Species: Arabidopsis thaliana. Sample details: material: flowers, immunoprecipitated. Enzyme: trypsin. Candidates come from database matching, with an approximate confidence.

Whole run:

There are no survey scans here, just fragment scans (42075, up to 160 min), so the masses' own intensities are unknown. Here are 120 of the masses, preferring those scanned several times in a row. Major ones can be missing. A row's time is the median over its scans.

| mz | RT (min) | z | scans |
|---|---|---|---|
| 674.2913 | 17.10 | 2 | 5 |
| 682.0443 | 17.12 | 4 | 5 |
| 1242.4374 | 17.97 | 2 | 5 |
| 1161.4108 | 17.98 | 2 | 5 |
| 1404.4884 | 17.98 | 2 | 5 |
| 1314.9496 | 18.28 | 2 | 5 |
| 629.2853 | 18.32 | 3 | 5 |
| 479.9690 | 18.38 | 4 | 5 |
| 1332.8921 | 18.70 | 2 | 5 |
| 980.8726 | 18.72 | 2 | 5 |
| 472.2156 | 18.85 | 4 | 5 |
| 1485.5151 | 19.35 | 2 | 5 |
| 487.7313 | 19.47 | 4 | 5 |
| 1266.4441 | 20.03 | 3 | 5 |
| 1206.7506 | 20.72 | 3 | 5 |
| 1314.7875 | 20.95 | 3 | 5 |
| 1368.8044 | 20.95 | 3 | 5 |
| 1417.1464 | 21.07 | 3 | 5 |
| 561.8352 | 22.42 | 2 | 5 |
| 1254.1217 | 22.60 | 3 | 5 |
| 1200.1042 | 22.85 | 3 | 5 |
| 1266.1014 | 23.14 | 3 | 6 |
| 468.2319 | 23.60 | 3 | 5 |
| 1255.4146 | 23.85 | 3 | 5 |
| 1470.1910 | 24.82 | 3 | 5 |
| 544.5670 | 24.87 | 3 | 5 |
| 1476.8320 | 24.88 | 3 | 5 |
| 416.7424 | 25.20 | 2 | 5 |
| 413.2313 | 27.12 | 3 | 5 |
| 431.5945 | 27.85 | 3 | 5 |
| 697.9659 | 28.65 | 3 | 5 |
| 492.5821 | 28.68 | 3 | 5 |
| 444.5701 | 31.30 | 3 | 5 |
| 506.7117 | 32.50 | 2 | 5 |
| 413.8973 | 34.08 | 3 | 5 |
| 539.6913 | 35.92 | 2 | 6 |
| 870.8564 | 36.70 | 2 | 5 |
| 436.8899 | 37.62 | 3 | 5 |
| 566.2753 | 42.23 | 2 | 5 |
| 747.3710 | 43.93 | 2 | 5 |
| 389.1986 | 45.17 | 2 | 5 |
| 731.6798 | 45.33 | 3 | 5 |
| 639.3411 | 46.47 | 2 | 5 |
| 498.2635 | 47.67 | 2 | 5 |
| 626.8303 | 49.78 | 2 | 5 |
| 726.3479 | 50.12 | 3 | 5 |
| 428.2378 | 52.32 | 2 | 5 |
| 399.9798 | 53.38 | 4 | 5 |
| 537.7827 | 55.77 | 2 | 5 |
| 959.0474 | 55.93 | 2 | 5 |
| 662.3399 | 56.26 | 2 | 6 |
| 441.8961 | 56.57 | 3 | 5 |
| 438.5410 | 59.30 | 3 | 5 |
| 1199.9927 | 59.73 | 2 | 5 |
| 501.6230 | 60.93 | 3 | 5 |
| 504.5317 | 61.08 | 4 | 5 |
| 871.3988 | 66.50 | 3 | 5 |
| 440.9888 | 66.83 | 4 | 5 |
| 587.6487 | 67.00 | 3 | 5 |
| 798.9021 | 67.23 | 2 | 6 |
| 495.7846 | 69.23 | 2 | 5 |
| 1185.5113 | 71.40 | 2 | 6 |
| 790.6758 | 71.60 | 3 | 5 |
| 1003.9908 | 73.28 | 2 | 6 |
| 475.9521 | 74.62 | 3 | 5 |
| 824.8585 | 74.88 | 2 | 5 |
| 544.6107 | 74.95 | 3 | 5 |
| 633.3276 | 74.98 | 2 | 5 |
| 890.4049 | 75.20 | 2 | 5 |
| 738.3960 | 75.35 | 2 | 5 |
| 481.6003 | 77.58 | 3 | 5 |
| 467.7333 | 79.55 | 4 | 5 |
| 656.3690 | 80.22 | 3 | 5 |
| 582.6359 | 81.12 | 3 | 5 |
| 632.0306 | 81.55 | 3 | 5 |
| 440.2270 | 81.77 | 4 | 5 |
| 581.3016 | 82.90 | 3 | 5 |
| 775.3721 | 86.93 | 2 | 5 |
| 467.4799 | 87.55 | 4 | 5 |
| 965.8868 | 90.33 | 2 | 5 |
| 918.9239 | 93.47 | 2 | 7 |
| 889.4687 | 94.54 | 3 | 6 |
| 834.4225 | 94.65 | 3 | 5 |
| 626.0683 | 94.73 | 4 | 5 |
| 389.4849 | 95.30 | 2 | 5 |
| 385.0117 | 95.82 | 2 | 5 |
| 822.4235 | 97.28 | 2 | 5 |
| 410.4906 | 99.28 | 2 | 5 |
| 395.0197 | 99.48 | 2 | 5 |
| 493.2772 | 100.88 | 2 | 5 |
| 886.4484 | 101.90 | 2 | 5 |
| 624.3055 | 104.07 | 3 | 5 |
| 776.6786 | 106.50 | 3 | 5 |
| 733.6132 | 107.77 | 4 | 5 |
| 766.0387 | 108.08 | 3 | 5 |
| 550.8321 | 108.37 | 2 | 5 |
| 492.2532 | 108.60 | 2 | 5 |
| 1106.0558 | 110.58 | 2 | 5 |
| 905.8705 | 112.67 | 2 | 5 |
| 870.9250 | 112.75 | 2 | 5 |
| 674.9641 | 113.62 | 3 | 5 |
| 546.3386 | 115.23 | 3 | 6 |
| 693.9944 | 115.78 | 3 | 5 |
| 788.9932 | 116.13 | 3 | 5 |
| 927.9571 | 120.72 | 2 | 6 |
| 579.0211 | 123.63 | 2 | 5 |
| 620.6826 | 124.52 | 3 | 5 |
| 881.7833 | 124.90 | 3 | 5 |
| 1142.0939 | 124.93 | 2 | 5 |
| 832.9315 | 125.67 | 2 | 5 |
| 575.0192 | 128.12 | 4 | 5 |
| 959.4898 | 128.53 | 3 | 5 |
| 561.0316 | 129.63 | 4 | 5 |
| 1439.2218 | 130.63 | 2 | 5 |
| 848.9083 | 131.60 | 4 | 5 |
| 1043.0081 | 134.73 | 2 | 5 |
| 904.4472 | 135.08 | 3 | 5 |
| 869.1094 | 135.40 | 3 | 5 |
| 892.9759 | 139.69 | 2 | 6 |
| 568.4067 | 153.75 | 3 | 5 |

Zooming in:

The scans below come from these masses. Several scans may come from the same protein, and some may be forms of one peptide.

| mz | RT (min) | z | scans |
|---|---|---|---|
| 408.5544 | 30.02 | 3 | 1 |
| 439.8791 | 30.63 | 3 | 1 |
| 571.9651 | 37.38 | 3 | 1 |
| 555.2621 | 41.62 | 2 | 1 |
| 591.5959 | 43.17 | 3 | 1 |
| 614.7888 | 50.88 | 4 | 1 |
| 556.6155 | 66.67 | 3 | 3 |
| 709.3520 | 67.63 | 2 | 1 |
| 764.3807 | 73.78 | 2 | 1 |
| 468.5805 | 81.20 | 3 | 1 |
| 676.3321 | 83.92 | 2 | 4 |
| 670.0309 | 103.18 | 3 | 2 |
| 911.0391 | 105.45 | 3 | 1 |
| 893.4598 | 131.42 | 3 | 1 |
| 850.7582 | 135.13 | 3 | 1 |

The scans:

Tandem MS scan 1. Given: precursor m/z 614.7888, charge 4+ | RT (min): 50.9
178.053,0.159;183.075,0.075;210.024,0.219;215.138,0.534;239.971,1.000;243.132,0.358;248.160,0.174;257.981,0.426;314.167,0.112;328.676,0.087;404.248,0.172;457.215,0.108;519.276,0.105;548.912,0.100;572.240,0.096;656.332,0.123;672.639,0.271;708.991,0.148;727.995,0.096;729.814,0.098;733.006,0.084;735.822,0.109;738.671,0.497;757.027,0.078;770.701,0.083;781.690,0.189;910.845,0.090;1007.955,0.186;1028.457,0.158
Ranking: {"LEAQGGKEGKEWDDGAEHDGVTK": "99%"}
Ion assignments: 215.138 a_2 | 243.132 b_2 | 248.160 y_2 | 314.167 b_3 | 328.676 y_6 2+ | 404.248 y_4 | 457.215 y_9 2+ | 519.276 y_5 | 572.240 y_11 2+ | 656.332 y_6 | 729.814 y_13 2+ | 738.671 y_21 3+ | 781.690 y_22 3+ | 1007.955 y_19 2+ | 1028.457 y_10

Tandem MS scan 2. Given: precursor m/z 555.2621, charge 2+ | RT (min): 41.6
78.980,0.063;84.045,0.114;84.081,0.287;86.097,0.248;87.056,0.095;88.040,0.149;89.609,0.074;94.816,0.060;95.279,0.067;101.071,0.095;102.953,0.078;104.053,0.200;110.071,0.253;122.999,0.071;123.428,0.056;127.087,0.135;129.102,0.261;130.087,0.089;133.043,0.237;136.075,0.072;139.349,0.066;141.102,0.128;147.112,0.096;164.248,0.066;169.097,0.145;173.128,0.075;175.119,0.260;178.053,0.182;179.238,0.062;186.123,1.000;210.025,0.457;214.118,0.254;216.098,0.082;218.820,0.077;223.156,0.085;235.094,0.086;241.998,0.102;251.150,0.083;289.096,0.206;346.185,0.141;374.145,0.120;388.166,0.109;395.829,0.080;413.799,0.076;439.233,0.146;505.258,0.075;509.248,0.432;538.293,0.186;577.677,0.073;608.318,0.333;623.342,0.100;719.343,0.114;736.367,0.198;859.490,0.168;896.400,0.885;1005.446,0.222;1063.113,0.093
Ranking: {"NVC[Carbamidomethyl]QVYGNR": "99%"}
Ion assignments: 84.045 imm. Q-NH3 | 87.056 a_1 | 101.071 imm. Q | 133.043 imm. C(cam) | 136.075 imm. Y | 175.119 y_1 | 186.123 a_2 | 214.118 b_2 | 346.185 y_3 | 374.145 b_3 | 388.166 int. VC[Carbamidomethyl]Q | 509.248 y_4 | 608.318 y_5 | 719.343 y_6-NH3 | 736.367 y_6 | 896.400 y_7

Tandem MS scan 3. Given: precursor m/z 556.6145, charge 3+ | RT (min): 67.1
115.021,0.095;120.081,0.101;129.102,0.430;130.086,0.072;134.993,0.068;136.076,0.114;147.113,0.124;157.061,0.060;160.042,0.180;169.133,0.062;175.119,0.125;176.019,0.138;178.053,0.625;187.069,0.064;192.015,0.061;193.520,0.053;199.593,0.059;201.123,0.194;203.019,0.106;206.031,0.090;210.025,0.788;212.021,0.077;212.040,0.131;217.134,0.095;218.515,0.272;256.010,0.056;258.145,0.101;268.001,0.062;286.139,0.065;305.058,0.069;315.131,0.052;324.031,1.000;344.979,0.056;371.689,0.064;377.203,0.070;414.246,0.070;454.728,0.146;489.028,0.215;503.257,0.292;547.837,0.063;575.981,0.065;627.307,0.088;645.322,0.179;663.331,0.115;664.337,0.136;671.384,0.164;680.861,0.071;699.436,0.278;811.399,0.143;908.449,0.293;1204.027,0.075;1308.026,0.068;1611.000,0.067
Ranking: {"TSKGTTSPPFGMVTEK": "90%"}
Ion assignments: 120.081 imm. F | 129.102 y_1-H2O | 130.086 y_1-NH3 | 147.113 y_1 | 258.145 y_2-H2O | 286.139 int. TSP | 371.689 b_8-H2O 2+ | 377.203 y_3 | 454.728 y_8 2+ | 503.257 y_9 2+ | 645.322 b_7-H2O | 663.331 b_7 | 664.337 y_6 | 811.399 y_7 | 908.449 y_8

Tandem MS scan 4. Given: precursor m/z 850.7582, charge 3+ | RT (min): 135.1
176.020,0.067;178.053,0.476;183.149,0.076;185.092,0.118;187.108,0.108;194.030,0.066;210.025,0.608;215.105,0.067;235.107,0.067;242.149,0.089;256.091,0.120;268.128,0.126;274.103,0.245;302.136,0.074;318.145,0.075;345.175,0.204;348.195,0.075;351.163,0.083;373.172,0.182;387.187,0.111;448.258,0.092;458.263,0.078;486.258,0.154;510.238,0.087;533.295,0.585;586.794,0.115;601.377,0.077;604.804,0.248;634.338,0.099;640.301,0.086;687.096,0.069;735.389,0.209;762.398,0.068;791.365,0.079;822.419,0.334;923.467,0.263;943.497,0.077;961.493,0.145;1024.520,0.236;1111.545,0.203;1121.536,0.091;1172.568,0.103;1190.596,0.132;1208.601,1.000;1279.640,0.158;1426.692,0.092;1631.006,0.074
Ranking: {"ASDVLYALGAYFAPSTTSTTPSTTK": "99%"}
Ion assignments: 185.092 int. PS | 187.108 int. DV-CO | 215.105 int. DV | 235.107 int. YA | 242.149 int. ALG | 256.091 b_3-H2O | 274.103 b_3 | 302.136 int. SDV | 345.175 a_4 | 348.195 int. LYA | 373.172 b_4 | 387.187 int. PSTT | 458.263 a_5 | 486.258 b_5 | 533.295 y_5 | 604.804 y_12 2+ | 634.338 y_6 | 735.389 y_7 | 822.419 y_8 | 923.467 y_9 | 943.497 b_10-H2O | 961.493 b_10 | 1024.520 y_10 | 1111.545 y_11 | 1190.596 y_12-H2O | 1208.601 y_12 | 1279.640 y_13 | 1426.692 y_14

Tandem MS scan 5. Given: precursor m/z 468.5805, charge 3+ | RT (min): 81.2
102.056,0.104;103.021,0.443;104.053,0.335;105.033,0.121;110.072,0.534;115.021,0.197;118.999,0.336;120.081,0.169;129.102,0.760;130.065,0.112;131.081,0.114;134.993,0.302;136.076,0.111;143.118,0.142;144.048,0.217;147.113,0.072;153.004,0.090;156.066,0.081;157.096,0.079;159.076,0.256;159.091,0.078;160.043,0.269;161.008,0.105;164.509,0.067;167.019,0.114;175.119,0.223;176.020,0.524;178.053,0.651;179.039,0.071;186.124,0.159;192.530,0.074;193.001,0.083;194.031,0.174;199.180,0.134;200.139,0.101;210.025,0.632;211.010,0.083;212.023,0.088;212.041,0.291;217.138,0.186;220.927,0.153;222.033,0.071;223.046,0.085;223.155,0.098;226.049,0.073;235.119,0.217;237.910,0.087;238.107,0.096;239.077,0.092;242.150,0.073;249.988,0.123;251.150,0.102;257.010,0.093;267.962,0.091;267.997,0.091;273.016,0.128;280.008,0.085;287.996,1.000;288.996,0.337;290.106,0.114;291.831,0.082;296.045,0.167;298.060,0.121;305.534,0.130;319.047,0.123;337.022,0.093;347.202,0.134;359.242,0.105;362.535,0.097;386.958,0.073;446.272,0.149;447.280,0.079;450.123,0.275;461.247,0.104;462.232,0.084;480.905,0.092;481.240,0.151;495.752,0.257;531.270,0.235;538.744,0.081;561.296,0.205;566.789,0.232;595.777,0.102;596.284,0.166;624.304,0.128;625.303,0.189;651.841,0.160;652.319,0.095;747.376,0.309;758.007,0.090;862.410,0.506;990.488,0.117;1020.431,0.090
Ranking: {"TGIAAKDWDSIAR": "99%"}
Ion assignments: 131.081 a_2 | 159.076 b_2 | 159.091 imm. W | 175.119 y_1 | 359.242 y_3 | 446.272 y_4 | 495.752 y_8 2+ | 531.270 y_9 2+ | 561.296 y_5 | 566.789 y_10 2+ | 651.841 y_12 2+ | 747.376 y_6 | 862.410 y_7 | 990.488 y_8

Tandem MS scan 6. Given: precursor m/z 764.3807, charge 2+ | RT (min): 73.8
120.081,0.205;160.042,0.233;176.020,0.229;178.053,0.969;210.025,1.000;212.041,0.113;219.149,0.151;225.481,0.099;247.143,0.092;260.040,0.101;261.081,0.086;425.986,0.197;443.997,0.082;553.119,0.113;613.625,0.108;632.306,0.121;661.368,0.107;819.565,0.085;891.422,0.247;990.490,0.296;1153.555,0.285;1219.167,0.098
Ranking: {"FVQYVDDC[Carbamidomethyl]VVKR": "85%"}
Ion assignments: 120.081 imm. F | 219.149 a_2 | 247.143 b_2 | 632.306 y_10-H2O 2+ | 661.368 y_5 | 891.422 y_7 | 990.490 y_8 | 1153.555 y_9

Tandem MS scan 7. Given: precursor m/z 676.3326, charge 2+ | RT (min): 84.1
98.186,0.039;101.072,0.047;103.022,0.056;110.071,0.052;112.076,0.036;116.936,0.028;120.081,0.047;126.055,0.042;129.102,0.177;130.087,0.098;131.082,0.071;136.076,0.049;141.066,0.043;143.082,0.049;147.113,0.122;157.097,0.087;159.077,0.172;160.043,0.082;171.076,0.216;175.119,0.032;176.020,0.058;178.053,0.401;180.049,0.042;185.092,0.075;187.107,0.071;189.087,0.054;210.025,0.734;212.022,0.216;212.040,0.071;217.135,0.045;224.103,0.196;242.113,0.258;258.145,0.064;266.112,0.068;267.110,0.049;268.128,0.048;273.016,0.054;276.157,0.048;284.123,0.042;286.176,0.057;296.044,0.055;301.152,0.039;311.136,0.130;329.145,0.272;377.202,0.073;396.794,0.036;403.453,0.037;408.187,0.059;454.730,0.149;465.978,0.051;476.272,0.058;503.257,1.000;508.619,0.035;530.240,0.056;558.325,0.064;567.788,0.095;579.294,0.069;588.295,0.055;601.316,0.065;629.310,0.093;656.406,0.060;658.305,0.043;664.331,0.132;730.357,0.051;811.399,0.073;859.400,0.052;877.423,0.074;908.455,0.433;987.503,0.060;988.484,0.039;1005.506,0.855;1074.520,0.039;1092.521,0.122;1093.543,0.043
Against scan 3, this peptide measures about 316.17 Da lighter. Recurring here: scan 3's y_1, y_3, y_6, y_7, y_8, y_8 2+ and y_9 2+.
Ranking: {"GTTSPPFGMVTEK": "99%"}
Ion assignments: 120.081 imm. F | 129.102 y_1-H2O | 130.087 y_1-NH3 | 131.082 a_2 | 141.066 b_2-H2O | 147.113 y_1 | 157.097 int. SP-CO | 159.077 b_2 | 171.076 int. TS-H2O | 185.092 int. SP | 189.087 int. TS | 242.113 b_3-H2O | 258.145 y_2-H2O | 276.157 y_2 | 329.145 b_4-H2O | 377.202 y_3 | 454.730 y_8 2+ | 476.272 y_4 | 503.257 y_9 2+ | 530.240 int. PPFGM | 588.295 y_11-H2O 2+ | 629.310 int. PPFGMV | 664.331 y_6 | 811.399 y_7 | 908.455 y_8 | 987.503 y_9-H2O | 988.484 y_9-NH3 | 1005.506 y_9 | 1074.520 y_10-H2O

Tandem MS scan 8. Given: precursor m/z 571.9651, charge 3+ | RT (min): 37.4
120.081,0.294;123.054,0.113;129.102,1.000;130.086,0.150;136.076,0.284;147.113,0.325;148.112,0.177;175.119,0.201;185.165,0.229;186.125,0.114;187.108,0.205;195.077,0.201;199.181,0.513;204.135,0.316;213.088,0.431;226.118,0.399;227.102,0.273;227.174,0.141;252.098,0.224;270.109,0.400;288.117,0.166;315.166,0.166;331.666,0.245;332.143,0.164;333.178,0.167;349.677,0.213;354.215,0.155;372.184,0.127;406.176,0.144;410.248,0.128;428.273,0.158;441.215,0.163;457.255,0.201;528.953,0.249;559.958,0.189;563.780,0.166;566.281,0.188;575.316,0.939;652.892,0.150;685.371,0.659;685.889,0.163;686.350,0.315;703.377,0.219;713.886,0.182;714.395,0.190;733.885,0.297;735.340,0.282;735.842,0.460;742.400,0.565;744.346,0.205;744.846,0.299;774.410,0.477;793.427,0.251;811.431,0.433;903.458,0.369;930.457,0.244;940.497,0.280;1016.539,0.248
Ranking: {"[Acetyl]-STGGPQKLEAQGGKEGK": "99%"}
Ion assignments: 129.102 y_1-H2O | 130.086 y_1-NH3 | 147.113 y_1 | 186.125 y_2-H2O | 187.108 y_2-NH3 | 204.135 y_2 | 213.088 b_2-H2O | 226.118 int. PQ | 270.109 b_3-H2O | 288.117 b_3 | 315.166 y_3-H2O | 333.178 y_3 | 349.677 b_7 2+ | 354.215 int. PQK | 528.953 y_16 3+ | 575.316 y_6 | 685.371 y_13 2+ | 686.350 y_7-NH3 | 703.377 y_7 | 713.886 y_14 2+ | 733.885 y_15-NH3 2+ | 742.400 y_15 2+ | 774.410 y_8 | 793.427 b_8-H2O | 811.431 b_8 | 903.458 y_9 | 1016.539 y_10

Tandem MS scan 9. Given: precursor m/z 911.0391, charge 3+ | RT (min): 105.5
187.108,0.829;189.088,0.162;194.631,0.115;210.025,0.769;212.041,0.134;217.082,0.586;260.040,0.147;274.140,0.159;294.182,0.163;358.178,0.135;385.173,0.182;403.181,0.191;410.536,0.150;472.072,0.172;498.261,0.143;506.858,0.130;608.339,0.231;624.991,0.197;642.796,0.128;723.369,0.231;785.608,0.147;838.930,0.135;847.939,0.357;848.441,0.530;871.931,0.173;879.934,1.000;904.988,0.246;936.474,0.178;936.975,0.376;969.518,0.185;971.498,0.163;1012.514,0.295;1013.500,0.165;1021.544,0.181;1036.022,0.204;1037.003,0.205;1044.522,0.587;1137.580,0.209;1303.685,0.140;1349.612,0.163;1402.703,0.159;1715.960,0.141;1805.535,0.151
Ranking: unknown

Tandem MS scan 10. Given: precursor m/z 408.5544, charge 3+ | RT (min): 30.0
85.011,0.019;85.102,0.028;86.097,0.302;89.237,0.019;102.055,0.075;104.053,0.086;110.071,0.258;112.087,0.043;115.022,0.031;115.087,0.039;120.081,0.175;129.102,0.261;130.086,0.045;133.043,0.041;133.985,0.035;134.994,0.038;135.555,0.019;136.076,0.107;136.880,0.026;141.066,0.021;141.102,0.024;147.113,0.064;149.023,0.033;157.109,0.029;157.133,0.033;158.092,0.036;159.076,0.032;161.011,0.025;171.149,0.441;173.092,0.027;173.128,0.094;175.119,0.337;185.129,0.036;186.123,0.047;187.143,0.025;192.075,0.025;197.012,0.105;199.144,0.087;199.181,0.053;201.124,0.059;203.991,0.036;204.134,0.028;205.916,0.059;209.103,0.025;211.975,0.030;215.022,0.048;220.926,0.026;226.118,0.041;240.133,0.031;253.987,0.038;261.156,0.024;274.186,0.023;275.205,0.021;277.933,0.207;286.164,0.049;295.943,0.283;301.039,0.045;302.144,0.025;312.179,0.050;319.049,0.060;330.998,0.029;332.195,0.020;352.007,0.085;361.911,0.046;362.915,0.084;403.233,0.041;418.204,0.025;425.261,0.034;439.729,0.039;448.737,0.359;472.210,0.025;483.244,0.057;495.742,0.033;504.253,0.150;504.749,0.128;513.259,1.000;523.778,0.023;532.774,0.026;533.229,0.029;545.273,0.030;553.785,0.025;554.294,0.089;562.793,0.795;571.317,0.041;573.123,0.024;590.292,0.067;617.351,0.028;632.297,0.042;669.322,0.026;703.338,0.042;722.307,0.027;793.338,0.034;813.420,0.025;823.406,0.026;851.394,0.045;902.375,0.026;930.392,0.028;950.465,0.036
Ranking: {"VVEARDELHR": "99%"}
Ion assignments: 86.097 imm. L/I | 102.055 imm. E | 110.071 imm. H | 112.087 imm. R-NH3 | 157.109 y_1-H2O | 158.092 y_1-NH3 | 171.149 a_2 | 175.119 y_1 | 199.144 b_2 | 312.179 y_2 | 425.261 y_3 | 439.729 y_7-H2O 2+ | 448.737 y_7 2+ | 504.253 y_8-H2O 2+ | 504.749 y_8-NH3 2+ | 513.259 y_8 2+ | 553.785 y_9-H2O 2+ | 562.793 y_9 2+

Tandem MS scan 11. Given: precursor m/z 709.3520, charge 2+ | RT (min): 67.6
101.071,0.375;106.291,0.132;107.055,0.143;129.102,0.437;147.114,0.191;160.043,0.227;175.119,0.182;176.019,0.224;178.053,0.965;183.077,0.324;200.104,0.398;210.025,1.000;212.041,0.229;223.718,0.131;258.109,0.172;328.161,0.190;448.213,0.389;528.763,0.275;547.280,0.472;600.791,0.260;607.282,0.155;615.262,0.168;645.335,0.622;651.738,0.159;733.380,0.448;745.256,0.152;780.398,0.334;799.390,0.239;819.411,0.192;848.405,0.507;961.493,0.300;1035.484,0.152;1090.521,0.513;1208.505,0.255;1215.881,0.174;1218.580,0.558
Ranking: {"AQQELDSVVGSER": "99%"}
Ion assignments: 101.071 imm. Q | 175.119 y_1 | 183.077 b_2-NH3 | 200.104 b_2 | 328.161 b_3 | 448.213 y_4 | 547.280 y_5 | 600.791 y_11-H2O 2+ | 733.380 y_7 | 848.405 y_8 | 961.493 y_9 | 1090.521 y_10 | 1218.580 y_11

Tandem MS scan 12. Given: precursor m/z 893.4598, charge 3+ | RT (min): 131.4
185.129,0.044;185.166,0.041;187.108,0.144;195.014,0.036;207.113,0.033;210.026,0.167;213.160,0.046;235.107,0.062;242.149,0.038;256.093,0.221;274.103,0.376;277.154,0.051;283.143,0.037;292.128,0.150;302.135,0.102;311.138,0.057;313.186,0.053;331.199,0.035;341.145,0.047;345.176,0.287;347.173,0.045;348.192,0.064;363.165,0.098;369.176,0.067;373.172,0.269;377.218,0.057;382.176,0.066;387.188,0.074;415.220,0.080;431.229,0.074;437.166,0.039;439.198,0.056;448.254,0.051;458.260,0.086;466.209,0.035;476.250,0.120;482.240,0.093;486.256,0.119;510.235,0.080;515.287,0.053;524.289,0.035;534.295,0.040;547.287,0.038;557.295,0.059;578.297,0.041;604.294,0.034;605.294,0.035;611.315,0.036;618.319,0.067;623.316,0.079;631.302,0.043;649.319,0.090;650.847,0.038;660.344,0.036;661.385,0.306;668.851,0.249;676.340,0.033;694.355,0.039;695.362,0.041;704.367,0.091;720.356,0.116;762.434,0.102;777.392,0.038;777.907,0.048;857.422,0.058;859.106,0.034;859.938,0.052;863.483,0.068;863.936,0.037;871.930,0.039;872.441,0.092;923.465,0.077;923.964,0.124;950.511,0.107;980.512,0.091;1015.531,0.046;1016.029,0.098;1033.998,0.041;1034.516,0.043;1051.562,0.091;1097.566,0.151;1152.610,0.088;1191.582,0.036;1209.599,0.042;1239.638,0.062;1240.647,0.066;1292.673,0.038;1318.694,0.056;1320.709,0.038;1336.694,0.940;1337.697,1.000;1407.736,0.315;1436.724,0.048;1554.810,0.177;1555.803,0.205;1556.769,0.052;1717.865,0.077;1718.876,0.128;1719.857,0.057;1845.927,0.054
Relative to scan 4, this peptide measures about 128.10 Da heavier. The peaks in common include that scan's b_3, b_4 and b_5. Moved by the same mass: scan 4's y_5 to 661.385 (y_6 here), y_6 to 762.434 (y_7 here), y_7 to 863.483 (y_8 here), y_8 to 950.511 (y_9 here), y_9 to 1051.562 (y_10 here).
Ranking: {"ASDVLYALGAYFAPSTTSTTPSTTKK": "99%"}
Ion assignments: 185.129 int. AL | 185.166 int. VL-CO | 207.113 int. YA-CO | 213.160 int. VL | 235.107 int. YA | 242.149 int. ALG | 256.093 b_3-H2O | 274.103 b_3 | 277.154 int. LY | 283.143 int. YF-CO | 292.128 int. GAY | 302.135 int. SDV | 311.138 int. YF | 313.186 int. ALGA | 331.199 y_6 2+ | 345.176 a_4 | 348.192 int. LYA | 373.172 b_4 | 382.176 int. AYF | 387.188 int. PSTT | 415.220 int. SDVL | 439.198 int. GAYF | 458.260 a_5 | 486.256 b_5 | 611.315 y_12-H2O 2+ | 631.302 b_6-H2O | 649.319 b_6 | 660.344 y_13-NH3 2+ | 661.385 y_6 | 668.851 y_13 2+ | 695.362 y_14-H2O 2+ | 704.367 y_14 2+ | 720.356 b_7 | 762.434 y_7 | 777.907 y_15 2+ | 863.483 y_8 | 923.465 y_18 2+ | 923.964 y_18 2+ M+1 | 950.511 y_9 | 1015.531 y_20 2+ | 1016.029 y_20 2+ M+1 | 1051.562 y_10 | 1152.610 y_11 | 1239.638 y_12 | 1240.647 y_12 M+1 | 1318.694 y_13-H2O | 1336.694 y_13 | 1337.697 y_13 M+1 | 1407.736 y_14 | 1554.810 y_15 | 1555.803 y_15 M+1 | 1717.865 y_16 | 1718.876 y_16 M+1 | 1845.927 y_18

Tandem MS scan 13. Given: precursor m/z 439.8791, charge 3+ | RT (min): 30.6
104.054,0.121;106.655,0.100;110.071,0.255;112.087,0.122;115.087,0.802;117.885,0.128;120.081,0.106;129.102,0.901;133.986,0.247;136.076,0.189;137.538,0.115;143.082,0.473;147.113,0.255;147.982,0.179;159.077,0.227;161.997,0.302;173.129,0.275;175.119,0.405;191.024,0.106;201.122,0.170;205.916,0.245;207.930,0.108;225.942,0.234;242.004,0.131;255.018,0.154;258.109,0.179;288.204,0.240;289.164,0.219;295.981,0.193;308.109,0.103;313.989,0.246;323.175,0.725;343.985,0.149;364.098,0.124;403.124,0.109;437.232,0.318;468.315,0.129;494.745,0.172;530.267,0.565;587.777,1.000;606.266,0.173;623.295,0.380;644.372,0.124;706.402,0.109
Ranking: not identified

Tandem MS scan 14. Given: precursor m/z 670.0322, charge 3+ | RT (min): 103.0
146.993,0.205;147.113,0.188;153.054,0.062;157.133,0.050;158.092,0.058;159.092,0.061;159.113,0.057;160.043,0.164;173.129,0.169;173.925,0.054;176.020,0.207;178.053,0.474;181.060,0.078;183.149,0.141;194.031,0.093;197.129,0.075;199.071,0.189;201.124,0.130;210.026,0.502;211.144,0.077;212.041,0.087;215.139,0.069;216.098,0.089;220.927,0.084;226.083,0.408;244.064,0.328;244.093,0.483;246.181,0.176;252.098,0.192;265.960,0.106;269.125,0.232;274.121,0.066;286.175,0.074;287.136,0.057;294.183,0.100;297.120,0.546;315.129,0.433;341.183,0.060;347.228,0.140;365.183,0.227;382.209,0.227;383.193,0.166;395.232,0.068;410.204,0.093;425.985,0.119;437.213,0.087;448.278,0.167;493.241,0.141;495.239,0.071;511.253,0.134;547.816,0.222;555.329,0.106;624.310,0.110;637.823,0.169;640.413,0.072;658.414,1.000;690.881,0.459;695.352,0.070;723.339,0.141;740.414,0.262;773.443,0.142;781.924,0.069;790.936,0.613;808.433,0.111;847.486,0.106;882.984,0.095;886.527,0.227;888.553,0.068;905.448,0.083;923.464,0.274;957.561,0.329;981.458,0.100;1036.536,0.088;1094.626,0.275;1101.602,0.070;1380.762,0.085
Ranking: {"ENAITVGTQHALDPLTTVK": "90%"}
Ion assignments: 147.113 y_1 | 173.129 int. TV-CO | 183.149 int. PL-CO | 197.129 int. IT-H2O | 201.124 int. TV | 211.144 int. PL | 215.139 int. IT | 216.098 a_2 | 226.083 b_2-H2O | 244.093 b_2 | 246.181 y_2 | 286.175 int. AIT | 287.136 a_3 | 297.120 b_3-H2O | 315.129 b_3 | 347.228 y_3 | 410.204 b_4-H2O | 437.213 int. HALD | 448.278 y_4 | 511.253 b_5-H2O | 547.816 y_10 2+ | 640.413 y_6-H2O | 658.414 y_6 | 690.881 y_13 2+ | 740.414 y_14 2+ | 773.443 y_7 | 781.924 y_15-H2O 2+ | 790.936 y_15 2+ | 847.486 y_16 2+ | 886.527 y_8 | 957.561 y_9 | 1094.626 y_10 | 1380.762 y_13

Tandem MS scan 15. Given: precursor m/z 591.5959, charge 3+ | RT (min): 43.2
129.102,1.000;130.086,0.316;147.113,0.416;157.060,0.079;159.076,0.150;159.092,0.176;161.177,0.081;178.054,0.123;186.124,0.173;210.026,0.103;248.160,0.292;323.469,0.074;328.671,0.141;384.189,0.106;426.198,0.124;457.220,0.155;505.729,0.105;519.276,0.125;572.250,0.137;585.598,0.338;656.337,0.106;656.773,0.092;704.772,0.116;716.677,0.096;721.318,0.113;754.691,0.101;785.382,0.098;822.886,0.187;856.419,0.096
Relative to scan 1, this peptide measures about 683.36 Da lighter. Recurring here: that scan's y_2, y_5, y_6, y_6 2+, y_9 2+ and y_11 2+.
Ranking: {"EGKEWDDGAEHDGVTK": "99%"}
Ion assignments: 129.102 y_1-H2O | 130.086 y_1-NH3 | 147.113 y_1 | 159.076 a_2 | 159.092 imm. W | 186.124 int. GK | 248.160 y_2 | 328.671 y_6 2+ | 384.189 y_7-H2O 2+ | 426.198 b_4-H2O | 457.220 y_9 2+ | 505.729 y_10-H2O 2+ | 519.276 y_5 | 572.250 y_11 2+ | 585.598 p-H2O 3+ | 656.337 y_6 | 656.773 y_12-NH3 2+ | 704.772 b_13-H2O 2+ | 785.382 y_7 | 856.419 y_8

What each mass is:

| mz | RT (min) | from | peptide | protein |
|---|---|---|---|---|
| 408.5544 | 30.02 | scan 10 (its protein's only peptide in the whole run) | VVEARDELHR | ARF1 (or a close relative) (rests on one peptide) |
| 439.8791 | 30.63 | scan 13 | unassigned | - |
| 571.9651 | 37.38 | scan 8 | [Acetyl]-STGGPQKLEAQGGKEGK | MBP1 |
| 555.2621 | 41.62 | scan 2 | NVC[Carbamidomethyl]QVYGNR | BAG1 |
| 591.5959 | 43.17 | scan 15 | EGKEWDDGAEHDGVTK | MBP1 |
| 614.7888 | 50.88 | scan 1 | LEAQGGKEGKEWDDGAEHDGVTK | MBP1 |
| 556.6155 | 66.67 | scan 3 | TSKGTTSPPFGMVTEK | MBP1 |
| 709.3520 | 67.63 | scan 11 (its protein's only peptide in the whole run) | AQQELDSVVGSER | CYP98A8 (rests on one peptide) |
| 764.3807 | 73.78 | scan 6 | FVQYVDDC[Carbamidomethyl]VVKR | BAG1 |
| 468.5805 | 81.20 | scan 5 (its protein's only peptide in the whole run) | TGIAAKDWDSIAR | CYB (rests on one peptide) |
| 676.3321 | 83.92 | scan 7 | GTTSPPFGMVTEK | MBP1 |
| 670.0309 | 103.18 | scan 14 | ENAITVGTQHALDPLTTVK | VDAC3 |
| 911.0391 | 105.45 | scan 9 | unassigned | - |
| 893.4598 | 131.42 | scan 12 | ASDVLYALGAYFAPSTTSTTPSTTKK | MBP1 |
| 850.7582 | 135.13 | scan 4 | ASDVLYALGAYFAPSTTSTTPSTTK | MBP1 |

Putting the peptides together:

- Scans 1, 3, 4, 7, 8, 12 and 15: 7 peptides of Myrosinase-binding protein 1 (MBP1, O65187). These scans cover residues 2-31, 253-268 and 287-312 of its 462 residues.
- Scans 2 and 6: 2 peptides of BAG family molecular chaperone regulator 8, chloroplastic (BAG1, Q9LIB3). These scans cover residues 220-231 and 313-321 of its 551 residues.